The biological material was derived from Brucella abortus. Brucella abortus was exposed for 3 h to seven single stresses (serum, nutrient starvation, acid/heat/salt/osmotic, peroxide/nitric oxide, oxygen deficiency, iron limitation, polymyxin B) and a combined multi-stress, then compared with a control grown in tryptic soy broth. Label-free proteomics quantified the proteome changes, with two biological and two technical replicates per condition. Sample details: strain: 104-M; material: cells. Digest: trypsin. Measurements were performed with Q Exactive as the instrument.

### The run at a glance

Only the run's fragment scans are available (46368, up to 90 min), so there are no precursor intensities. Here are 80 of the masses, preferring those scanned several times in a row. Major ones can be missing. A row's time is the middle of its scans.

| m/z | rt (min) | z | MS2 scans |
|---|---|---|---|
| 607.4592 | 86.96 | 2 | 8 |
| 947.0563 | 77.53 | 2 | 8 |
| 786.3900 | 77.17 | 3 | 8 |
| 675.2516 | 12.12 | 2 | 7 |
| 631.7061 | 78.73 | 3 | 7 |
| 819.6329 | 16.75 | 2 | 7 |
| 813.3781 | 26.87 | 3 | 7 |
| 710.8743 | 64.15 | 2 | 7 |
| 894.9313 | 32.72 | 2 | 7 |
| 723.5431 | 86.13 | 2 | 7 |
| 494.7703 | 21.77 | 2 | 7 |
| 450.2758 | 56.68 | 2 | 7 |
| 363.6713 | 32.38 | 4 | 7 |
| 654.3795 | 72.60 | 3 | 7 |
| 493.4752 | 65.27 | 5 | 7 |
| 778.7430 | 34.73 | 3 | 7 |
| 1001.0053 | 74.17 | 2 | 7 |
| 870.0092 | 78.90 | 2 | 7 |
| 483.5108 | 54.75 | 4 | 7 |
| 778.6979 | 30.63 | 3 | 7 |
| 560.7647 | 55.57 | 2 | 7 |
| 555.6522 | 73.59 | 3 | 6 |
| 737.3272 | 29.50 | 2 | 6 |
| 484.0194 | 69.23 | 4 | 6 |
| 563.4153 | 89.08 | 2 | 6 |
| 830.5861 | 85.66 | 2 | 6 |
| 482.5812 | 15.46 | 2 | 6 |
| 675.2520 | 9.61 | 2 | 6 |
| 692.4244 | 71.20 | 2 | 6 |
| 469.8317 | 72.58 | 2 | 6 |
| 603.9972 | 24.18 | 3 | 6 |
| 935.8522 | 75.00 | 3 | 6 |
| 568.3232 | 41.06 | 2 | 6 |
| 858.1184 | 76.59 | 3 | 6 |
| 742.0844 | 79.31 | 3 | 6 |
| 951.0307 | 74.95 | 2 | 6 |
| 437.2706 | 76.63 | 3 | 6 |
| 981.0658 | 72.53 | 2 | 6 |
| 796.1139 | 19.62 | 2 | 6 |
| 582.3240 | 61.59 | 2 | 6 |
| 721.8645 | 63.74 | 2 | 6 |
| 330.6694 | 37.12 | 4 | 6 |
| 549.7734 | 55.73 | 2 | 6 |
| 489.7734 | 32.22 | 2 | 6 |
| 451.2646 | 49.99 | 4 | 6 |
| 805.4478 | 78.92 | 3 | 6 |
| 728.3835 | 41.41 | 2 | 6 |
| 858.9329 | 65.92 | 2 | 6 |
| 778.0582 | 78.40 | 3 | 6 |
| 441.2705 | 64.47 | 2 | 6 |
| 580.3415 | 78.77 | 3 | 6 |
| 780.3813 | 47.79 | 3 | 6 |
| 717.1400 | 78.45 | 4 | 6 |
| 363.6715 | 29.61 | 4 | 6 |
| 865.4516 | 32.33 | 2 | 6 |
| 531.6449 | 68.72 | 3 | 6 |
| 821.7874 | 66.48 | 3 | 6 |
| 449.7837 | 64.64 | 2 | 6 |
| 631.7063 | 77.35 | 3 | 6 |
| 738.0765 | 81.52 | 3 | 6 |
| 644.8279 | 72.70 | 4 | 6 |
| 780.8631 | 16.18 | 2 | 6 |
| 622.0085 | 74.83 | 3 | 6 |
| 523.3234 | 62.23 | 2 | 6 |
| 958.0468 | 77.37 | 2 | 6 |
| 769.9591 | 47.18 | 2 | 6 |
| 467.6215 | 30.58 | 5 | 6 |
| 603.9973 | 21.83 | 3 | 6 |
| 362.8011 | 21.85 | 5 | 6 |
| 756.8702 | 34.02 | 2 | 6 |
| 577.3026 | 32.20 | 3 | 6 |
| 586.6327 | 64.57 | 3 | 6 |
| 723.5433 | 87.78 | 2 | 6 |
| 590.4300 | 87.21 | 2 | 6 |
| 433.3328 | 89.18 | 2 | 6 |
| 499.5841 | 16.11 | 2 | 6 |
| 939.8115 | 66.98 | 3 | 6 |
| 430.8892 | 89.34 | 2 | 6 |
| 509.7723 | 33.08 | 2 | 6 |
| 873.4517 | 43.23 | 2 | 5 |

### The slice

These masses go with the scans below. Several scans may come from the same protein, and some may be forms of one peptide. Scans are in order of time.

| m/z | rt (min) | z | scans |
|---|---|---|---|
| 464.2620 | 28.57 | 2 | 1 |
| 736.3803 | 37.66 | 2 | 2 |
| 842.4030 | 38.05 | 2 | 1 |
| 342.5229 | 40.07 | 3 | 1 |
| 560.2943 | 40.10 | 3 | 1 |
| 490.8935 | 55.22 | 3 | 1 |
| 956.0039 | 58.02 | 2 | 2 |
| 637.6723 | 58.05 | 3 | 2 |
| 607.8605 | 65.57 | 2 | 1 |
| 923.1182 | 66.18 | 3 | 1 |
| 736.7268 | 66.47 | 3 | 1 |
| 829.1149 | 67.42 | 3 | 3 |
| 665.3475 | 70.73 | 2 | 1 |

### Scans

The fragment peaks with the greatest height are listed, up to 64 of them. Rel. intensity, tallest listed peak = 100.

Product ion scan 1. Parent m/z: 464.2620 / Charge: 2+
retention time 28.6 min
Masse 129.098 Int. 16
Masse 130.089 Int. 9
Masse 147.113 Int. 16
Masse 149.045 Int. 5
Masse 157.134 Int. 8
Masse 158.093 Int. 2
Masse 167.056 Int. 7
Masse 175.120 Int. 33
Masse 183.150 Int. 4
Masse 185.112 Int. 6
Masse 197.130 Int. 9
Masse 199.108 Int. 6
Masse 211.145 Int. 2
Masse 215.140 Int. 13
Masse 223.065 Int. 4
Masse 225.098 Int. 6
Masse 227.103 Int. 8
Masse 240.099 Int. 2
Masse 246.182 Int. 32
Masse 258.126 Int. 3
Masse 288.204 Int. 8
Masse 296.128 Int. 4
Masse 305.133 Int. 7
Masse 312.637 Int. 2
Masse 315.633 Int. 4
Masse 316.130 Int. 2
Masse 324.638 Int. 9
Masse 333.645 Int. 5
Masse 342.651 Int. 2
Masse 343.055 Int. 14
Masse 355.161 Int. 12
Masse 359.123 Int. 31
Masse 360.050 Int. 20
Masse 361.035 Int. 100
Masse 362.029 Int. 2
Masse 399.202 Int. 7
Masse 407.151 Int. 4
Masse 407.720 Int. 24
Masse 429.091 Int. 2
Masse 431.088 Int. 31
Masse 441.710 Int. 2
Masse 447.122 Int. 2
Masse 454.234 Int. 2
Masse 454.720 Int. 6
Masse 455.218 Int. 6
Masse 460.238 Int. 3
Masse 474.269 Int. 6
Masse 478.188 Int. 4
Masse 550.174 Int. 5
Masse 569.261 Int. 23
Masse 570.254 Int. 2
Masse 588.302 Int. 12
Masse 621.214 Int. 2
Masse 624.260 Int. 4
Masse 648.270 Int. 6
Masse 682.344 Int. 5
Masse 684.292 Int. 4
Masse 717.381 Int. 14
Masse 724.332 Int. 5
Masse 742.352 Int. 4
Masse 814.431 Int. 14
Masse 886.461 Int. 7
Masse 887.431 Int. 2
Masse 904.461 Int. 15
Peak annotations: 147.113 -> y1; 246.182 -> y2; 717.381 -> y6; 814.431 -> y7; 407.720 -> y7²⁺; 211.145 -> b2; 682.344 -> b6; 183.150 -> a2
Peptide matches:
- LPEQVDVK - 95%
Protein: Phenazine biosynthesis protein, PhzF family (BruAb1_1370, Q57CD3)

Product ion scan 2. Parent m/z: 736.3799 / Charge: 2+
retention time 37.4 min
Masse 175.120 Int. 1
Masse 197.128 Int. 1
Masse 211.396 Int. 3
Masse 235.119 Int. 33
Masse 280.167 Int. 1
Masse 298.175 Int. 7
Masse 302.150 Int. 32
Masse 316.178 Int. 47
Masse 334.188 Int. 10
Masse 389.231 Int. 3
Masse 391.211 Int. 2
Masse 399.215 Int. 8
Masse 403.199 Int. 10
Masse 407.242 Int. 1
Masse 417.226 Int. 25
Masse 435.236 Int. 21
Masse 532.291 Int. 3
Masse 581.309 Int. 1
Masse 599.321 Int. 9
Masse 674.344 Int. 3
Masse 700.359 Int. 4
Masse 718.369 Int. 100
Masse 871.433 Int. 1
Peak annotations: none made
Peptide matches: no peptide assigned

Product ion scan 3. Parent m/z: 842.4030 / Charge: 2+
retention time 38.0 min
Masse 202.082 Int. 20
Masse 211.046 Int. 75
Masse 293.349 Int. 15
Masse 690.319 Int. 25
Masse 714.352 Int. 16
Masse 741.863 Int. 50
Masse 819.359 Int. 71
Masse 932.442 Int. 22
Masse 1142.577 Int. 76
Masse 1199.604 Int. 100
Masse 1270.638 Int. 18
Peak annotations: 690.319 -> y7; 819.359 -> y8; 932.442 -> y9; 1142.577 -> y11; 1199.604 -> y12; 1270.638 -> y13; 741.863 -> y15²⁺; 202.082 -> b2
Peptide matches:
- SNPDAGPLIEAGDNTGR - 90%
Protein: Hda lid domain-containing protein (BAB1_0733, Q2YN57)

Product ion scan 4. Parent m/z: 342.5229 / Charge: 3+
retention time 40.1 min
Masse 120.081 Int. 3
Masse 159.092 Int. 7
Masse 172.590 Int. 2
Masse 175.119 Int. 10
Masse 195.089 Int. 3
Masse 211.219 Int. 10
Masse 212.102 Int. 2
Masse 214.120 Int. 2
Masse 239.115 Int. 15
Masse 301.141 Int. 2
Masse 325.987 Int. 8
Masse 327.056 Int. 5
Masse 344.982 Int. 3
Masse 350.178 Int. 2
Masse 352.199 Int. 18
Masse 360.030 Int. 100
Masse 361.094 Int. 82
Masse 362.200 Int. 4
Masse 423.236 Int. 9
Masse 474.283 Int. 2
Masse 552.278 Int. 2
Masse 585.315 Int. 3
Peak annotations: 175.119 -> y1; 474.283 -> y3; 239.115 -> b2; 352.199 -> b3; 423.236 -> b4; 552.278 -> b5; 172.590 -> y2-NH3²⁺; 585.315 -> y4-H2O; 159.092 -> immonium W
Peptide matches:
- THLAEIWR - 99%
Protein: Hda lid domain-containing protein (BAB1_0733, Q2YN57)

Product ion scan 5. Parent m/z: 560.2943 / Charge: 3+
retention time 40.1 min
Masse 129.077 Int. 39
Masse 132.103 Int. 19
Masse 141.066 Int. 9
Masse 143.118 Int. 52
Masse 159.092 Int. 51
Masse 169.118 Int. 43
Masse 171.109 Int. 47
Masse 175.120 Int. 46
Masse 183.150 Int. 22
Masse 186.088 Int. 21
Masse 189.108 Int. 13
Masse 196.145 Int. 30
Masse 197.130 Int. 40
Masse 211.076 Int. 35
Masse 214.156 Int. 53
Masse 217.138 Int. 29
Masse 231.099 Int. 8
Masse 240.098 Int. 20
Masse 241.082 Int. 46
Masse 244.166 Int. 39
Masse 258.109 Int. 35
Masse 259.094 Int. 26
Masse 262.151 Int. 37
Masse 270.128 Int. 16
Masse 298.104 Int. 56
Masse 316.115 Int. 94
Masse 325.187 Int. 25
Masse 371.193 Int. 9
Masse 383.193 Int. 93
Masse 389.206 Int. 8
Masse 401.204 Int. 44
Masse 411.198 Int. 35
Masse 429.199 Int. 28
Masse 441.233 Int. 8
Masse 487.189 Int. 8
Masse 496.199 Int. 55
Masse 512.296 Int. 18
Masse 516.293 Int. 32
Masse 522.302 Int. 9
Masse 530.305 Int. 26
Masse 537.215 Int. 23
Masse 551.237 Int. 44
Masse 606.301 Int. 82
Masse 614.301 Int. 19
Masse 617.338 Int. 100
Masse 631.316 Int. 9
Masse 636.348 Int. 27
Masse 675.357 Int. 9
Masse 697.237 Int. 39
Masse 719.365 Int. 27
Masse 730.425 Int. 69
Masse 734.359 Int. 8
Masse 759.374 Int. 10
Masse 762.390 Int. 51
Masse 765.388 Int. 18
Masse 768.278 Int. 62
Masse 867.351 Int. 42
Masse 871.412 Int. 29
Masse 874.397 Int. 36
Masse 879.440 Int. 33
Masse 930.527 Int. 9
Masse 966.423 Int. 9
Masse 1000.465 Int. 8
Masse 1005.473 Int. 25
Peak annotations: 175.120 -> y1; 606.301 -> y5; 734.359 -> y6; 871.412 -> y7; 1000.465 -> y8; 614.301 -> y10²⁺; 719.365 -> y12²⁺; 214.156 -> a2
Peptide matches:
- QIPLNLEHQPGYNR - 90%
Protein: Hda lid domain-containing protein (BAB1_0733, Q2YN57)

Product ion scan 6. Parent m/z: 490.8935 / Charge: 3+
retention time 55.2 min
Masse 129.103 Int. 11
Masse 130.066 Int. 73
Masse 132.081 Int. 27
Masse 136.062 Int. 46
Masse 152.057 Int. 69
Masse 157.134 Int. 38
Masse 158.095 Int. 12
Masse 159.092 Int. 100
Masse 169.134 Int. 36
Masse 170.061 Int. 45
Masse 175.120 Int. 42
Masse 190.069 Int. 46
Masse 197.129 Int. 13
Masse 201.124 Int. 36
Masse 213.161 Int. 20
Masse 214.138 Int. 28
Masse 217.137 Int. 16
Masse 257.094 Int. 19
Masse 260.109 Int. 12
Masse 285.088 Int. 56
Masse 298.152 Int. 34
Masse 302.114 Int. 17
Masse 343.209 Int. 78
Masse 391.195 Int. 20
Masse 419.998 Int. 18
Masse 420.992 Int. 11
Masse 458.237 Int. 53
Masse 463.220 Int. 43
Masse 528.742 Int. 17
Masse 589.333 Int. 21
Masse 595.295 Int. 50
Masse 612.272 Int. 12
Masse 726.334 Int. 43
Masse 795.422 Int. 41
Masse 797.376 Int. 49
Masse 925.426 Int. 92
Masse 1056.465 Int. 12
Peak annotations: 175.120 -> y1; 343.209 -> y3; 458.237 -> y4; 595.295 -> y5; 298.152 -> y5²⁺; 726.334 -> y6; 797.376 -> y7; 925.426 -> y9; 463.220 -> y9²⁺; 1056.465 -> y10; 528.742 -> y10²⁺; 302.114 -> b2; 158.095 -> y1-NH3; 260.109 -> int MGA; 159.092 -> immonium W
Peptide matches:
- WDLMGAAMHDAPR - 99%
Protein: Hda lid domain-containing protein (BAB1_0733, Q2YN57)

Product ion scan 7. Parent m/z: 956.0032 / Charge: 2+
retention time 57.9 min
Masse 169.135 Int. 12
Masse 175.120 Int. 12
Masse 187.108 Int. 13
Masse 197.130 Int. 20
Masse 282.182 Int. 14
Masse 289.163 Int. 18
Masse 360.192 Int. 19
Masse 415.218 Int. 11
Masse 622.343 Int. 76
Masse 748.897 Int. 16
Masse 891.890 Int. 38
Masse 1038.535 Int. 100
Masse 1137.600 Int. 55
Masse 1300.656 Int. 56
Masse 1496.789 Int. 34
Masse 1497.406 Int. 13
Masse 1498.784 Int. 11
Peak annotations: 175.120 -> y1; 289.163 -> y3; 622.343 -> y6; 1038.535 -> y10; 1137.600 -> y11; 1300.656 -> y12; 1496.789 -> y14; 748.897 -> y14²⁺; 187.108 -> b2; 415.218 -> b4; 282.182 -> b3-H2O; 169.135 -> int PV-CO; 197.130 -> int PV; 360.192 -> int PVY
Peptide matches:
- VSIDPVYVSESLPHVGGR - 90%
Protein: Phenazine biosynthesis protein, PhzF family (BruAb1_1370, Q57CD3)

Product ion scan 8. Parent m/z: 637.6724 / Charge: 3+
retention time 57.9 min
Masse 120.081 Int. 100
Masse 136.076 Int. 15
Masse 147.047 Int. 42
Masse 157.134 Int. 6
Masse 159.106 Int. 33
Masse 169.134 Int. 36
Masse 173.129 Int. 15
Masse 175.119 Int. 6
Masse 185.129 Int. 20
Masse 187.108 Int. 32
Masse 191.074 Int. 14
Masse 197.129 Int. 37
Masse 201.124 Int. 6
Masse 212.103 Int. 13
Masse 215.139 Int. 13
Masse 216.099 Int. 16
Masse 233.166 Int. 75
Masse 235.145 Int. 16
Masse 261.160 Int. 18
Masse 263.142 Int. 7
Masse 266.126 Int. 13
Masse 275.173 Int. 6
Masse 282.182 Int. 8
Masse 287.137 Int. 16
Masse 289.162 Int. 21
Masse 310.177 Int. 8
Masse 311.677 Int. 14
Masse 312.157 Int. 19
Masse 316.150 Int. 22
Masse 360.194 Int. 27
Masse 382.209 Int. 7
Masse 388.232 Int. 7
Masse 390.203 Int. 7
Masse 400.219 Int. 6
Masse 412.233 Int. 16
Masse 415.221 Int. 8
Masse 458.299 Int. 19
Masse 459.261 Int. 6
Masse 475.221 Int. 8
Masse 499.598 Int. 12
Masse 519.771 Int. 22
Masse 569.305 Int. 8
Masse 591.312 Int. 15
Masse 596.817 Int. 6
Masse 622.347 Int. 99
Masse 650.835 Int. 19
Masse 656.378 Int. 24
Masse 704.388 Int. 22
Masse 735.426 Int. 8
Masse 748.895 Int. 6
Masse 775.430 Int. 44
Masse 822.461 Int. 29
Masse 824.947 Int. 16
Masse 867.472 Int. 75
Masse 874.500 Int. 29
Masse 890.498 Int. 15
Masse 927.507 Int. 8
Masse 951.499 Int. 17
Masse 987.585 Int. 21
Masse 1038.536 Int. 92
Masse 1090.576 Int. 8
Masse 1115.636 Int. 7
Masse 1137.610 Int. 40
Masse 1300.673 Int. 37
The same neutral mass as scan 7, at another charge and at about the same time. Recurring here: that scan's b4, y1, y3, y6, y10, y11, y12 and y14²⁺.
Peak annotations: 175.119 -> y1; 289.162 -> y3; 388.232 -> y4; 622.347 -> y6; 311.677 -> y6²⁺; 735.426 -> y7; 822.461 -> y8; 951.499 -> y9; 1038.536 -> y10; 519.771 -> y10²⁺; 1137.610 -> y11; 569.305 -> y11²⁺; 1300.673 -> y12; 650.835 -> y12²⁺; 748.895 -> y14²⁺; 187.108 -> b2; 415.221 -> b4; 282.182 -> b3-H2O; 312.157 -> int DPV; 316.150 -> int SID; 360.194 -> int PVY; 459.261 -> int PVYV; 475.221 -> int DPVY; 136.076 -> immonium Y
Peptide matches:
- VSIDPVYVSESLPHVGGR - 99%
Protein: Phenazine biosynthesis protein, PhzF family (BruAb1_1370, Q57CD3)

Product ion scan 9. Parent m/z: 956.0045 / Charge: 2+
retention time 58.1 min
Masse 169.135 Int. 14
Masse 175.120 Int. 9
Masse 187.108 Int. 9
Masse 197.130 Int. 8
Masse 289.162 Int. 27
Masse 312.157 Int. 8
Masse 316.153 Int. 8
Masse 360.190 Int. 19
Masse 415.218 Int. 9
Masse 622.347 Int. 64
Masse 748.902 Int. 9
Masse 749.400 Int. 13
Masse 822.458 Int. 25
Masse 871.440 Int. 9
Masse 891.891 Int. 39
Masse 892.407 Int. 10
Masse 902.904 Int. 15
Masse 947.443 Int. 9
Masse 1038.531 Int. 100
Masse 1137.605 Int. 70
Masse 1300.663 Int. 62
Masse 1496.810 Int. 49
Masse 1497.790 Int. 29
The same neutral mass as scan 8, in a different charge state and at about the same time. The peaks in common include that scan's y1, y3, y6, y8, y10, y11, y12 and y14²⁺.
Peak annotations: 175.120 -> y1; 289.162 -> y3; 622.347 -> y6; 822.458 -> y8; 1038.531 -> y10; 1137.605 -> y11; 1300.663 -> y12; 1496.810 -> y14; 748.902 -> y14²⁺; 187.108 -> b2; 415.218 -> b4; 169.135 -> int PV-CO; 197.130 -> int PV; 312.157 -> int DPV; 316.153 -> int SID; 360.190 -> int PVY; 749.400 -> y14²⁺ iso1
Peptide matches:
- VSIDPVYVSESLPHVGGR - 99%
Protein: Phenazine biosynthesis protein, PhzF family (BruAb1_1370, Q57CD3)

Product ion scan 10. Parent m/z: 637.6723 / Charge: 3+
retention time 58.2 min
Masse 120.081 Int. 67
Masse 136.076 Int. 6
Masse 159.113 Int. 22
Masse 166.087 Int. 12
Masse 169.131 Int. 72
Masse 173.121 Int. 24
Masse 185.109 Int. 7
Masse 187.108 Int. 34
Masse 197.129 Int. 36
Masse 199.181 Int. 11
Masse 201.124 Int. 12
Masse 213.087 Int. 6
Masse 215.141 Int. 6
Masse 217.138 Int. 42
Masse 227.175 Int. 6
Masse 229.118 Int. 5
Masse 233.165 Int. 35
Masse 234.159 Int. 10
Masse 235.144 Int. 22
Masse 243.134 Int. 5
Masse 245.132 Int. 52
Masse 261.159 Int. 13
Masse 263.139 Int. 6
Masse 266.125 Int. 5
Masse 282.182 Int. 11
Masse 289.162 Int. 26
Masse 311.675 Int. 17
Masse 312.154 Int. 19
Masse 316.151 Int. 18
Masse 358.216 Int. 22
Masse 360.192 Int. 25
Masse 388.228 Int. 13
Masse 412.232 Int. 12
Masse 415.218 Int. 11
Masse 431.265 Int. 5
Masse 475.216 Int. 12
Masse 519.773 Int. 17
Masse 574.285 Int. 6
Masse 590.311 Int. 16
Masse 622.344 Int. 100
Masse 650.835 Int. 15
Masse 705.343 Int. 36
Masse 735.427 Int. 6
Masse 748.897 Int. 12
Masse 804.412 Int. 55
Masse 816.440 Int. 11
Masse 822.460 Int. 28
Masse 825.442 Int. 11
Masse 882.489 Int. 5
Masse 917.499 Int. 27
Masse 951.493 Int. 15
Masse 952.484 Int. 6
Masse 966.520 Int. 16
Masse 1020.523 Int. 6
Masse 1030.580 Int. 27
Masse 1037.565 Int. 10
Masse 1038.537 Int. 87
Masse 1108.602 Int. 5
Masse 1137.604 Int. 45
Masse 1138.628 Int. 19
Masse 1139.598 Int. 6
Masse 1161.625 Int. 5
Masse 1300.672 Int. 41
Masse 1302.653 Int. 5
Same precursor as scan 8 and at about the same time. Shared peaks include scan 8's y8, y9, y10, y10²⁺, y11, y12, y12²⁺ and y14²⁺.
Peak annotations: 289.162 -> y3; 388.228 -> y4; 622.344 -> y6; 311.675 -> y6²⁺; 735.427 -> y7; 822.460 -> y8; 951.493 -> y9; 1038.537 -> y10; 519.773 -> y10²⁺; 1137.604 -> y11; 1300.672 -> y12; 650.835 -> y12²⁺; 748.897 -> y14²⁺; 187.108 -> b2; 415.218 -> b4; 1020.523 -> y10-H2O; 282.182 -> b3-H2O; 159.113 -> a2; 312.154 -> int DPV; 316.151 -> int SID; 360.192 -> int PVY; 475.216 -> int DPVY; 136.076 -> immonium Y
Peptide matches:
- VSIDPVYVSESLPHVGGR - 99%
Protein: Phenazine biosynthesis protein, PhzF family (BruAb1_1370, Q57CD3)

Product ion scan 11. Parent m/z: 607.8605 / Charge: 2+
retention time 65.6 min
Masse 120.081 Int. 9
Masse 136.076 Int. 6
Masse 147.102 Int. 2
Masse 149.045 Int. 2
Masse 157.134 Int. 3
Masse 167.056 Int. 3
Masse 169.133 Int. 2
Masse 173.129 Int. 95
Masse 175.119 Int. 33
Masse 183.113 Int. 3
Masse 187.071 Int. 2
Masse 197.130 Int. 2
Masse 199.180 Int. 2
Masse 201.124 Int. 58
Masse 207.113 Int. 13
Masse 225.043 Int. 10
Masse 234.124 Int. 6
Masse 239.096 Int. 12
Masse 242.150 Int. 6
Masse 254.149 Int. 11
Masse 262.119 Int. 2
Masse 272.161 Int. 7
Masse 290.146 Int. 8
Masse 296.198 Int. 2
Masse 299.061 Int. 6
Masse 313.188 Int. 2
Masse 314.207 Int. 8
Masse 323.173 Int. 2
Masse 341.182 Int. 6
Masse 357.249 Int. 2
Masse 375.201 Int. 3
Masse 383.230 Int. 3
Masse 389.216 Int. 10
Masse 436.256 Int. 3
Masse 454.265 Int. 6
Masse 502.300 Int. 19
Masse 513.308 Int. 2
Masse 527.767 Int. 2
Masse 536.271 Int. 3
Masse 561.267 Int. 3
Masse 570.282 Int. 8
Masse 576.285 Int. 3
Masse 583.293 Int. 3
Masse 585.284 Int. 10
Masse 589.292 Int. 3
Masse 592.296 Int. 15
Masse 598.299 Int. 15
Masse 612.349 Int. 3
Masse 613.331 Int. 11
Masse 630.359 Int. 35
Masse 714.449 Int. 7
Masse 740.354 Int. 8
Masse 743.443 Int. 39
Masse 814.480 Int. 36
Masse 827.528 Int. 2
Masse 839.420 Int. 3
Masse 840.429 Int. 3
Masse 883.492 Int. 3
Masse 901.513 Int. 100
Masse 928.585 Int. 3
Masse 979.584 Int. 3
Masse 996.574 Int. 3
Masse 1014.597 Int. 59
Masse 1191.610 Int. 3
Peak annotations: 175.119 -> y1; 290.146 -> y2; 389.216 -> y3; 502.300 -> y4; 630.359 -> y5; 743.443 -> y6; 814.480 -> y7; 901.513 -> y8; 1014.597 -> y9; 201.124 -> b2; 314.207 -> b3; 612.349 -> y5-H2O; 613.331 -> y5-NH3; 183.113 -> b2-H2O; 296.198 -> b3-H2O; 383.230 -> b4-H2O; 454.265 -> b5-H2O; 173.129 -> a2; 242.150 -> int IQ; 254.149 -> int LSA-H2O; 272.161 -> int LSA; 313.188 -> int AIQ
Peptide matches:
- SLLSAIQIVDR - 99%
Protein: Hda lid domain-containing protein (BAB1_0733, Q2YN57)

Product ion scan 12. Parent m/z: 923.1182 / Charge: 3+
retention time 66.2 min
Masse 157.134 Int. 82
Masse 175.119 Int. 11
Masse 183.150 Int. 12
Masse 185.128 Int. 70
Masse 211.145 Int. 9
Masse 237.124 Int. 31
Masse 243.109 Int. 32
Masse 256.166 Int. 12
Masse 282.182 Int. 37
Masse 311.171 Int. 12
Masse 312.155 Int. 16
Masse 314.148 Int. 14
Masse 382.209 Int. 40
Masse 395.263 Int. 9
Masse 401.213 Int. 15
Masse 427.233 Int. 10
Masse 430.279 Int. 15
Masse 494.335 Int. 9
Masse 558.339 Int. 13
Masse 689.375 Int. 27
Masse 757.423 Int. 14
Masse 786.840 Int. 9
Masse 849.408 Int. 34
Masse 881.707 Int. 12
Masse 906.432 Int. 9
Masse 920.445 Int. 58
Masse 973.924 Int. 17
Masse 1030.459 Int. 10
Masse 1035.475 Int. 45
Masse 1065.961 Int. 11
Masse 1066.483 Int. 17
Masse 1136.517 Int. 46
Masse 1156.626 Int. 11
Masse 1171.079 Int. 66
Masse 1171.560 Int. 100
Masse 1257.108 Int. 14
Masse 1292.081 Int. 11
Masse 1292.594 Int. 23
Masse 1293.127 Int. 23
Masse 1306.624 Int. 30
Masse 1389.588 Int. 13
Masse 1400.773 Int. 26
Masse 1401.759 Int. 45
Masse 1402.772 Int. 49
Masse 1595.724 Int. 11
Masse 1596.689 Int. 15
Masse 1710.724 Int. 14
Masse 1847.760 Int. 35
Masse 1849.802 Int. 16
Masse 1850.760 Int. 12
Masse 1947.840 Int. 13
Peak annotations: 175.119 -> y1; 430.279 -> y4; 558.339 -> y5; 689.375 -> y6; 849.408 -> y7; 920.445 -> y8; 1035.475 -> y9; 1136.517 -> y10; 1306.624 -> y12; 1595.724 -> y14; 1710.724 -> y15; 1847.760 -> y16; 973.924 -> y17²⁺; 1030.459 -> y18²⁺; 185.128 -> b2; 256.166 -> b3; 427.233 -> b5; 157.134 -> a2; 183.150 -> int PL-CO; 211.145 -> int PL; 243.109 -> int AGN; 282.182 -> int PLA; 382.209 -> int GNPL; 395.263 -> int PLAI; 494.335 -> int PLAIV
Peptide matches:
- ALAGNPLAIVHDC[Carbamidomethyl]EGLTDAC[Carbamidomethyl]MQAIAR - 99%
Protein: Phenazine biosynthesis protein, PhzF family (BruAb1_1370, Q57CD3)

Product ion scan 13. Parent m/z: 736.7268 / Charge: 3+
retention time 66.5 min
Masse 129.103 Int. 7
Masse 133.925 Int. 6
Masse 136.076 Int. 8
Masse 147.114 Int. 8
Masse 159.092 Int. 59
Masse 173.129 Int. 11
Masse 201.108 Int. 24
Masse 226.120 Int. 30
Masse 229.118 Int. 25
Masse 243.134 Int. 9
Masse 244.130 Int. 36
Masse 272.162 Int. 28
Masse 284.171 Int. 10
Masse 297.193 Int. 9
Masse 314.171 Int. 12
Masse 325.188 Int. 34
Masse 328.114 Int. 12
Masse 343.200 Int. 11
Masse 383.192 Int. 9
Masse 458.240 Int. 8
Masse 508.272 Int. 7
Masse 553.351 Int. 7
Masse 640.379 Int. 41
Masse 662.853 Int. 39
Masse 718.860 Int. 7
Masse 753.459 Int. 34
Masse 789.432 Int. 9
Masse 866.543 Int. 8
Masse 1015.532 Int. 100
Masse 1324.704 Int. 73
Peak annotations: 147.114 -> y1; 284.171 -> y2; 553.351 -> y5; 640.379 -> y6; 753.459 -> y7; 866.543 -> y8; 1324.704 -> y12; 662.853 -> y12²⁺; 244.130 -> b3; 343.200 -> b4; 129.103 -> y1-H2O; 718.860 -> y13-NH3²⁺; 226.120 -> b3-H2O; 325.188 -> b4-H2O; 229.118 -> int VE; 243.134 -> int EI; 272.162 -> int ATV; 314.171 -> int EIA; 328.114 -> int PDD
Peptide matches:
- AATVVEIAEPDDMLLSGVIHK - 90%
Protein: Hda lid domain-containing protein (BAB1_0733, Q2YN57)

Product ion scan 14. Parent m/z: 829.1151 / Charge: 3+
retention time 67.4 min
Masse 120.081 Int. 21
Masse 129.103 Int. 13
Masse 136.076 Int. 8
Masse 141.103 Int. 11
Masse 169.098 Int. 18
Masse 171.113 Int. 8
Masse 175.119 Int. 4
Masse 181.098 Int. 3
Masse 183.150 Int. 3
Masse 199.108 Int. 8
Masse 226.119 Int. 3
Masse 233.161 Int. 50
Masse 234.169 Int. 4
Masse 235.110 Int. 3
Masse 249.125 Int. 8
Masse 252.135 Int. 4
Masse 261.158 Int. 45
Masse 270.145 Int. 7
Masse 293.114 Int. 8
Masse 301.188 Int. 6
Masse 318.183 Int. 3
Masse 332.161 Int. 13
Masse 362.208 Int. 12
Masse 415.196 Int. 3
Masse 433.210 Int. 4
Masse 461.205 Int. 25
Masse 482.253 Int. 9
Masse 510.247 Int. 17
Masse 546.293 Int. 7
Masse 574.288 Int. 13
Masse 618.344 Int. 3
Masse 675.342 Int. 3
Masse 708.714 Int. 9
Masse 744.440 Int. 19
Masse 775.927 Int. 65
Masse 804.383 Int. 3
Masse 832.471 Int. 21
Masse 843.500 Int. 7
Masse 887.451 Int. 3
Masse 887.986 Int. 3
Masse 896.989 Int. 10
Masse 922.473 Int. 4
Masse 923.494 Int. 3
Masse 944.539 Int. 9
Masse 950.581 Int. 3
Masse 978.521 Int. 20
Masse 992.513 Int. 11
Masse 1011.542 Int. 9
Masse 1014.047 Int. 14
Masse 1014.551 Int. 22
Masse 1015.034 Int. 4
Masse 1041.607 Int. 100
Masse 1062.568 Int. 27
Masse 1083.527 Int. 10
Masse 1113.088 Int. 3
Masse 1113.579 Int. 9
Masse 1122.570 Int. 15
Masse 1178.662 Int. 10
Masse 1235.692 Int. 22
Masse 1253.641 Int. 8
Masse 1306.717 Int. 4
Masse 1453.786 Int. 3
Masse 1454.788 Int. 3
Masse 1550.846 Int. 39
Peak annotations: 175.119 -> y1; 744.440 -> y8; 843.500 -> y9; 944.539 -> y10; 1041.607 -> y11; 1178.662 -> y12; 1235.692 -> y13; 618.344 -> y13²⁺; 1306.717 -> y14; 1453.786 -> y15; 1550.846 -> y16; 775.927 -> y16²⁺; 832.471 -> y17²⁺; 896.989 -> y18²⁺; 978.521 -> y19²⁺; 1014.047 -> y20²⁺; 1062.568 -> y21²⁺; 708.714 -> y21³⁺; 1113.088 -> y22²⁺; 261.158 -> b2; 362.208 -> b3; 887.986 -> y18-H2O²⁺; 675.342 -> b6-H2O; 804.383 -> b7-H2O; 1011.542 -> b20-H2O²⁺; 233.161 -> a2; 141.103 -> int PA-CO; 169.098 -> int PA; 171.113 -> int AV; 181.098 -> int TP-H2O; 199.108 -> int TP; 235.110 -> int AY; 249.125 -> int FT; 252.135 -> int TPA-H2O; 270.145 -> int TPA; 293.114 -> int YE; 332.161 -> int PAY; 433.210 -> int TPAY; 461.205 -> int PAYE; 510.247 -> int PFAGH; 574.288 -> int PAYEL; 120.081 -> immonium F; 136.076 -> immonium Y; 1014.551 -> y20²⁺ iso1; 1454.788 -> y15 iso1
Peptide matches:
- IFTPAYELPFAGHPTVGAAVSLAR - 99%
Protein: Phenazine biosynthesis protein, PhzF family (BruAb1_1370, Q57CD3)

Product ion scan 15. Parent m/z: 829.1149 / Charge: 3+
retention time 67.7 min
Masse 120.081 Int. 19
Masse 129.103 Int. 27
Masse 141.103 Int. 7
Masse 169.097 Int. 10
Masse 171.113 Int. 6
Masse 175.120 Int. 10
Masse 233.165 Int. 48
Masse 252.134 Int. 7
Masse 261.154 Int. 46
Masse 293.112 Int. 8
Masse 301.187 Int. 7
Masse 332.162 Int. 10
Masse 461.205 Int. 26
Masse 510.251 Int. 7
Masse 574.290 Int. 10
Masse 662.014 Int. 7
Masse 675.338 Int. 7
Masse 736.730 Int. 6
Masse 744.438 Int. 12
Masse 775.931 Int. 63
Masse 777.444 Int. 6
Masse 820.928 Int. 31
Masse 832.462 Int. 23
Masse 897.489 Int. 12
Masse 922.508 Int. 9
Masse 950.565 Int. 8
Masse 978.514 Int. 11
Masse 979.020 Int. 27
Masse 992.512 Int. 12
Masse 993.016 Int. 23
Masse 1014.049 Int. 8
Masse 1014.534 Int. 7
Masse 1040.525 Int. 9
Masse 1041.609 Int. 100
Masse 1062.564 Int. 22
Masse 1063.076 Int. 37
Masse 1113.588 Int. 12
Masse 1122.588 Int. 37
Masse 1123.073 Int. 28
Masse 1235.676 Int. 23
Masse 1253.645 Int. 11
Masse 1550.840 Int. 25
Same precursor as scan 14 and at about the same time. The peaks in common include that scan's y11, y13, y16, y16²⁺, y17²⁺, y19²⁺, y20²⁺ and y21²⁺.
Peak annotations: 175.120 -> y1; 744.438 -> y8; 1041.609 -> y11; 1235.676 -> y13; 1550.840 -> y16; 775.931 -> y16²⁺; 832.462 -> y17²⁺; 978.514 -> y19²⁺; 1014.049 -> y20²⁺; 1062.564 -> y21²⁺; 675.338 -> b6-H2O; 1014.534 -> b9-H2O; 233.165 -> a2; 141.103 -> int PA-CO; 169.097 -> int PA; 171.113 -> int AV; 293.112 -> int YE; 332.162 -> int PAY; 461.205 -> int PAYE; 574.290 -> int PAYEL; 120.081 -> immonium F
Peptide matches:
- IFTPAYELPFAGHPTVGAAVSLAR - 90%
Protein: Phenazine biosynthesis protein, PhzF family (BruAb1_1370, Q57CD3)

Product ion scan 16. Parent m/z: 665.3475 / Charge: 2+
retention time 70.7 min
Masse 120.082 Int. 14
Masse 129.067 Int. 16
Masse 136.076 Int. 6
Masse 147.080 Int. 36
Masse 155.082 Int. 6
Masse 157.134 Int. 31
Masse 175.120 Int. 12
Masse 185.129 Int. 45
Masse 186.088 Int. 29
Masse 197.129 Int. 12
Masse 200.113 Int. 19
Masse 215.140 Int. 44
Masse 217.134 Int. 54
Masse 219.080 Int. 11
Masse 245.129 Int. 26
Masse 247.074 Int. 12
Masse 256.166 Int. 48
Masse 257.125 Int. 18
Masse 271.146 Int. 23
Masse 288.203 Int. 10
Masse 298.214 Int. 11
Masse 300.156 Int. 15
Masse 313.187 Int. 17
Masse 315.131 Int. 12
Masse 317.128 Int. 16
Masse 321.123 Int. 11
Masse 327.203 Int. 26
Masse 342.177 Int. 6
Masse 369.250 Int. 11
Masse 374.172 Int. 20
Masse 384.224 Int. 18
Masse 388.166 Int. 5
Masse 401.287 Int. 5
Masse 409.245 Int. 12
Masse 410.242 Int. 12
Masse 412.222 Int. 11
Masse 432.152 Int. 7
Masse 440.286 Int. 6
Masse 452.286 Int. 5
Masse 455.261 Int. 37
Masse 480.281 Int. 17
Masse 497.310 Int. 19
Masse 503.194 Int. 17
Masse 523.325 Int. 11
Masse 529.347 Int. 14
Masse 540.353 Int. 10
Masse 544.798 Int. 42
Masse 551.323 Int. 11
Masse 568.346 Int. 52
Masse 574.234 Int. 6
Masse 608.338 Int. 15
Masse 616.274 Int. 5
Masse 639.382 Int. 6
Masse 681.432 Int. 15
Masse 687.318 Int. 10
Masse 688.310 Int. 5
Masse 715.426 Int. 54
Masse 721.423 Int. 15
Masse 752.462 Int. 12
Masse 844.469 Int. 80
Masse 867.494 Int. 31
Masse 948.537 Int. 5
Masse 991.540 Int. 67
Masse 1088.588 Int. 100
Peak annotations: 185.129 -> b2; 256.166 -> b3; 327.203 -> b4; 455.261 -> b5; 568.346 -> b6; 681.432 -> b7; 752.462 -> b8; 867.494 -> b9; 129.067 -> y2-H2O; 257.125 -> y3-H2O; 315.131 -> y4-NH3; 551.323 -> b6-NH3; 157.134 -> a2; 540.353 -> a6; 298.214 -> int ILA; 300.156 -> int LAD; 313.187 -> int AQI; 317.128 -> int MGQ; 384.224 -> int LAAQ; 388.166 -> int MGQA; 432.152 -> int DMGQ
Peptide matches:
- ALAAQILADMGQAG - 99%
Protein: Hda lid domain-containing protein (BAB1_0733, Q2YN57)
Likely also present: EIPFEWQILR, charge 2, m/z 665.86; its peaks: 175.120 -> y1; 288.203 -> y2; 401.287 -> y3; 529.347 -> y4; 715.426 -> y5; 844.469 -> y6; 991.540 -> y7; 1088.588 -> y8

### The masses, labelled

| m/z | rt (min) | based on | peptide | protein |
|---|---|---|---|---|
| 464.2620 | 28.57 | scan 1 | LPEQVDVK | Phenazine biosynthesis protein, PhzF family (Q57CD3) |
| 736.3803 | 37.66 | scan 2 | unlabelled | - |
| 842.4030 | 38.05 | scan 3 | SNPDAGPLIEAGDNTGR | Hda lid domain-containing protein (Q2YN57) |
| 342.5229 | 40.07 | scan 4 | THLAEIWR | Hda lid domain-containing protein (Q2YN57) |
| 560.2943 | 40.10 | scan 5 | QIPLNLEHQPGYNR | Hda lid domain-containing protein (Q2YN57) |
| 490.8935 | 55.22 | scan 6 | WDLMGAAMHDAPR | Hda lid domain-containing protein (Q2YN57) |
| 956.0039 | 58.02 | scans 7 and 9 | VSIDPVYVSESLPHVGGR | Phenazine biosynthesis protein, PhzF family (Q57CD3) |
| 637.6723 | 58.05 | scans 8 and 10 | VSIDPVYVSESLPHVGGR | Phenazine biosynthesis protein, PhzF family (Q57CD3) |
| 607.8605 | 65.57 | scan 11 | SLLSAIQIVDR | Hda lid domain-containing protein (Q2YN57) |
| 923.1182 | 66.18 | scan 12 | ALAGNPLAIVHDC[Carbamidomethyl]EGLTDAC[Carbamidomethyl]MQAIAR | Phenazine biosynthesis protein, PhzF family (Q57CD3) |
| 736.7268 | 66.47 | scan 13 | AATVVEIAEPDDMLLSGVIHK | Hda lid domain-containing protein (Q2YN57) |
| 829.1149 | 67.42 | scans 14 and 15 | IFTPAYELPFAGHPTVGAAVSLAR | Phenazine biosynthesis protein, PhzF family (Q57CD3) |
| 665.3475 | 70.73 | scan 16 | ALAAQILADMGQAG | Hda lid domain-containing protein (Q2YN57) |

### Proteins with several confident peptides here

- Scans 1, 7, 8, 9, 10, 12, 14 and 15: 4 peptides of Phenazine biosynthesis protein, PhzF family (BruAb1_1370, Q57CD3). These scans cover residues 21-46, 70-93, 134-141 and 188-205 of its 308 residues.
- Scans 3, 4, 5, 6, 11, 13 and 16: 7 peptides of Hda lid domain-containing protein (BAB1_0733, Q2YN57). These scans cover residues 364-380, 390-416, 454-461, 545-565, 589-599 and 614-627 of its 627 residues.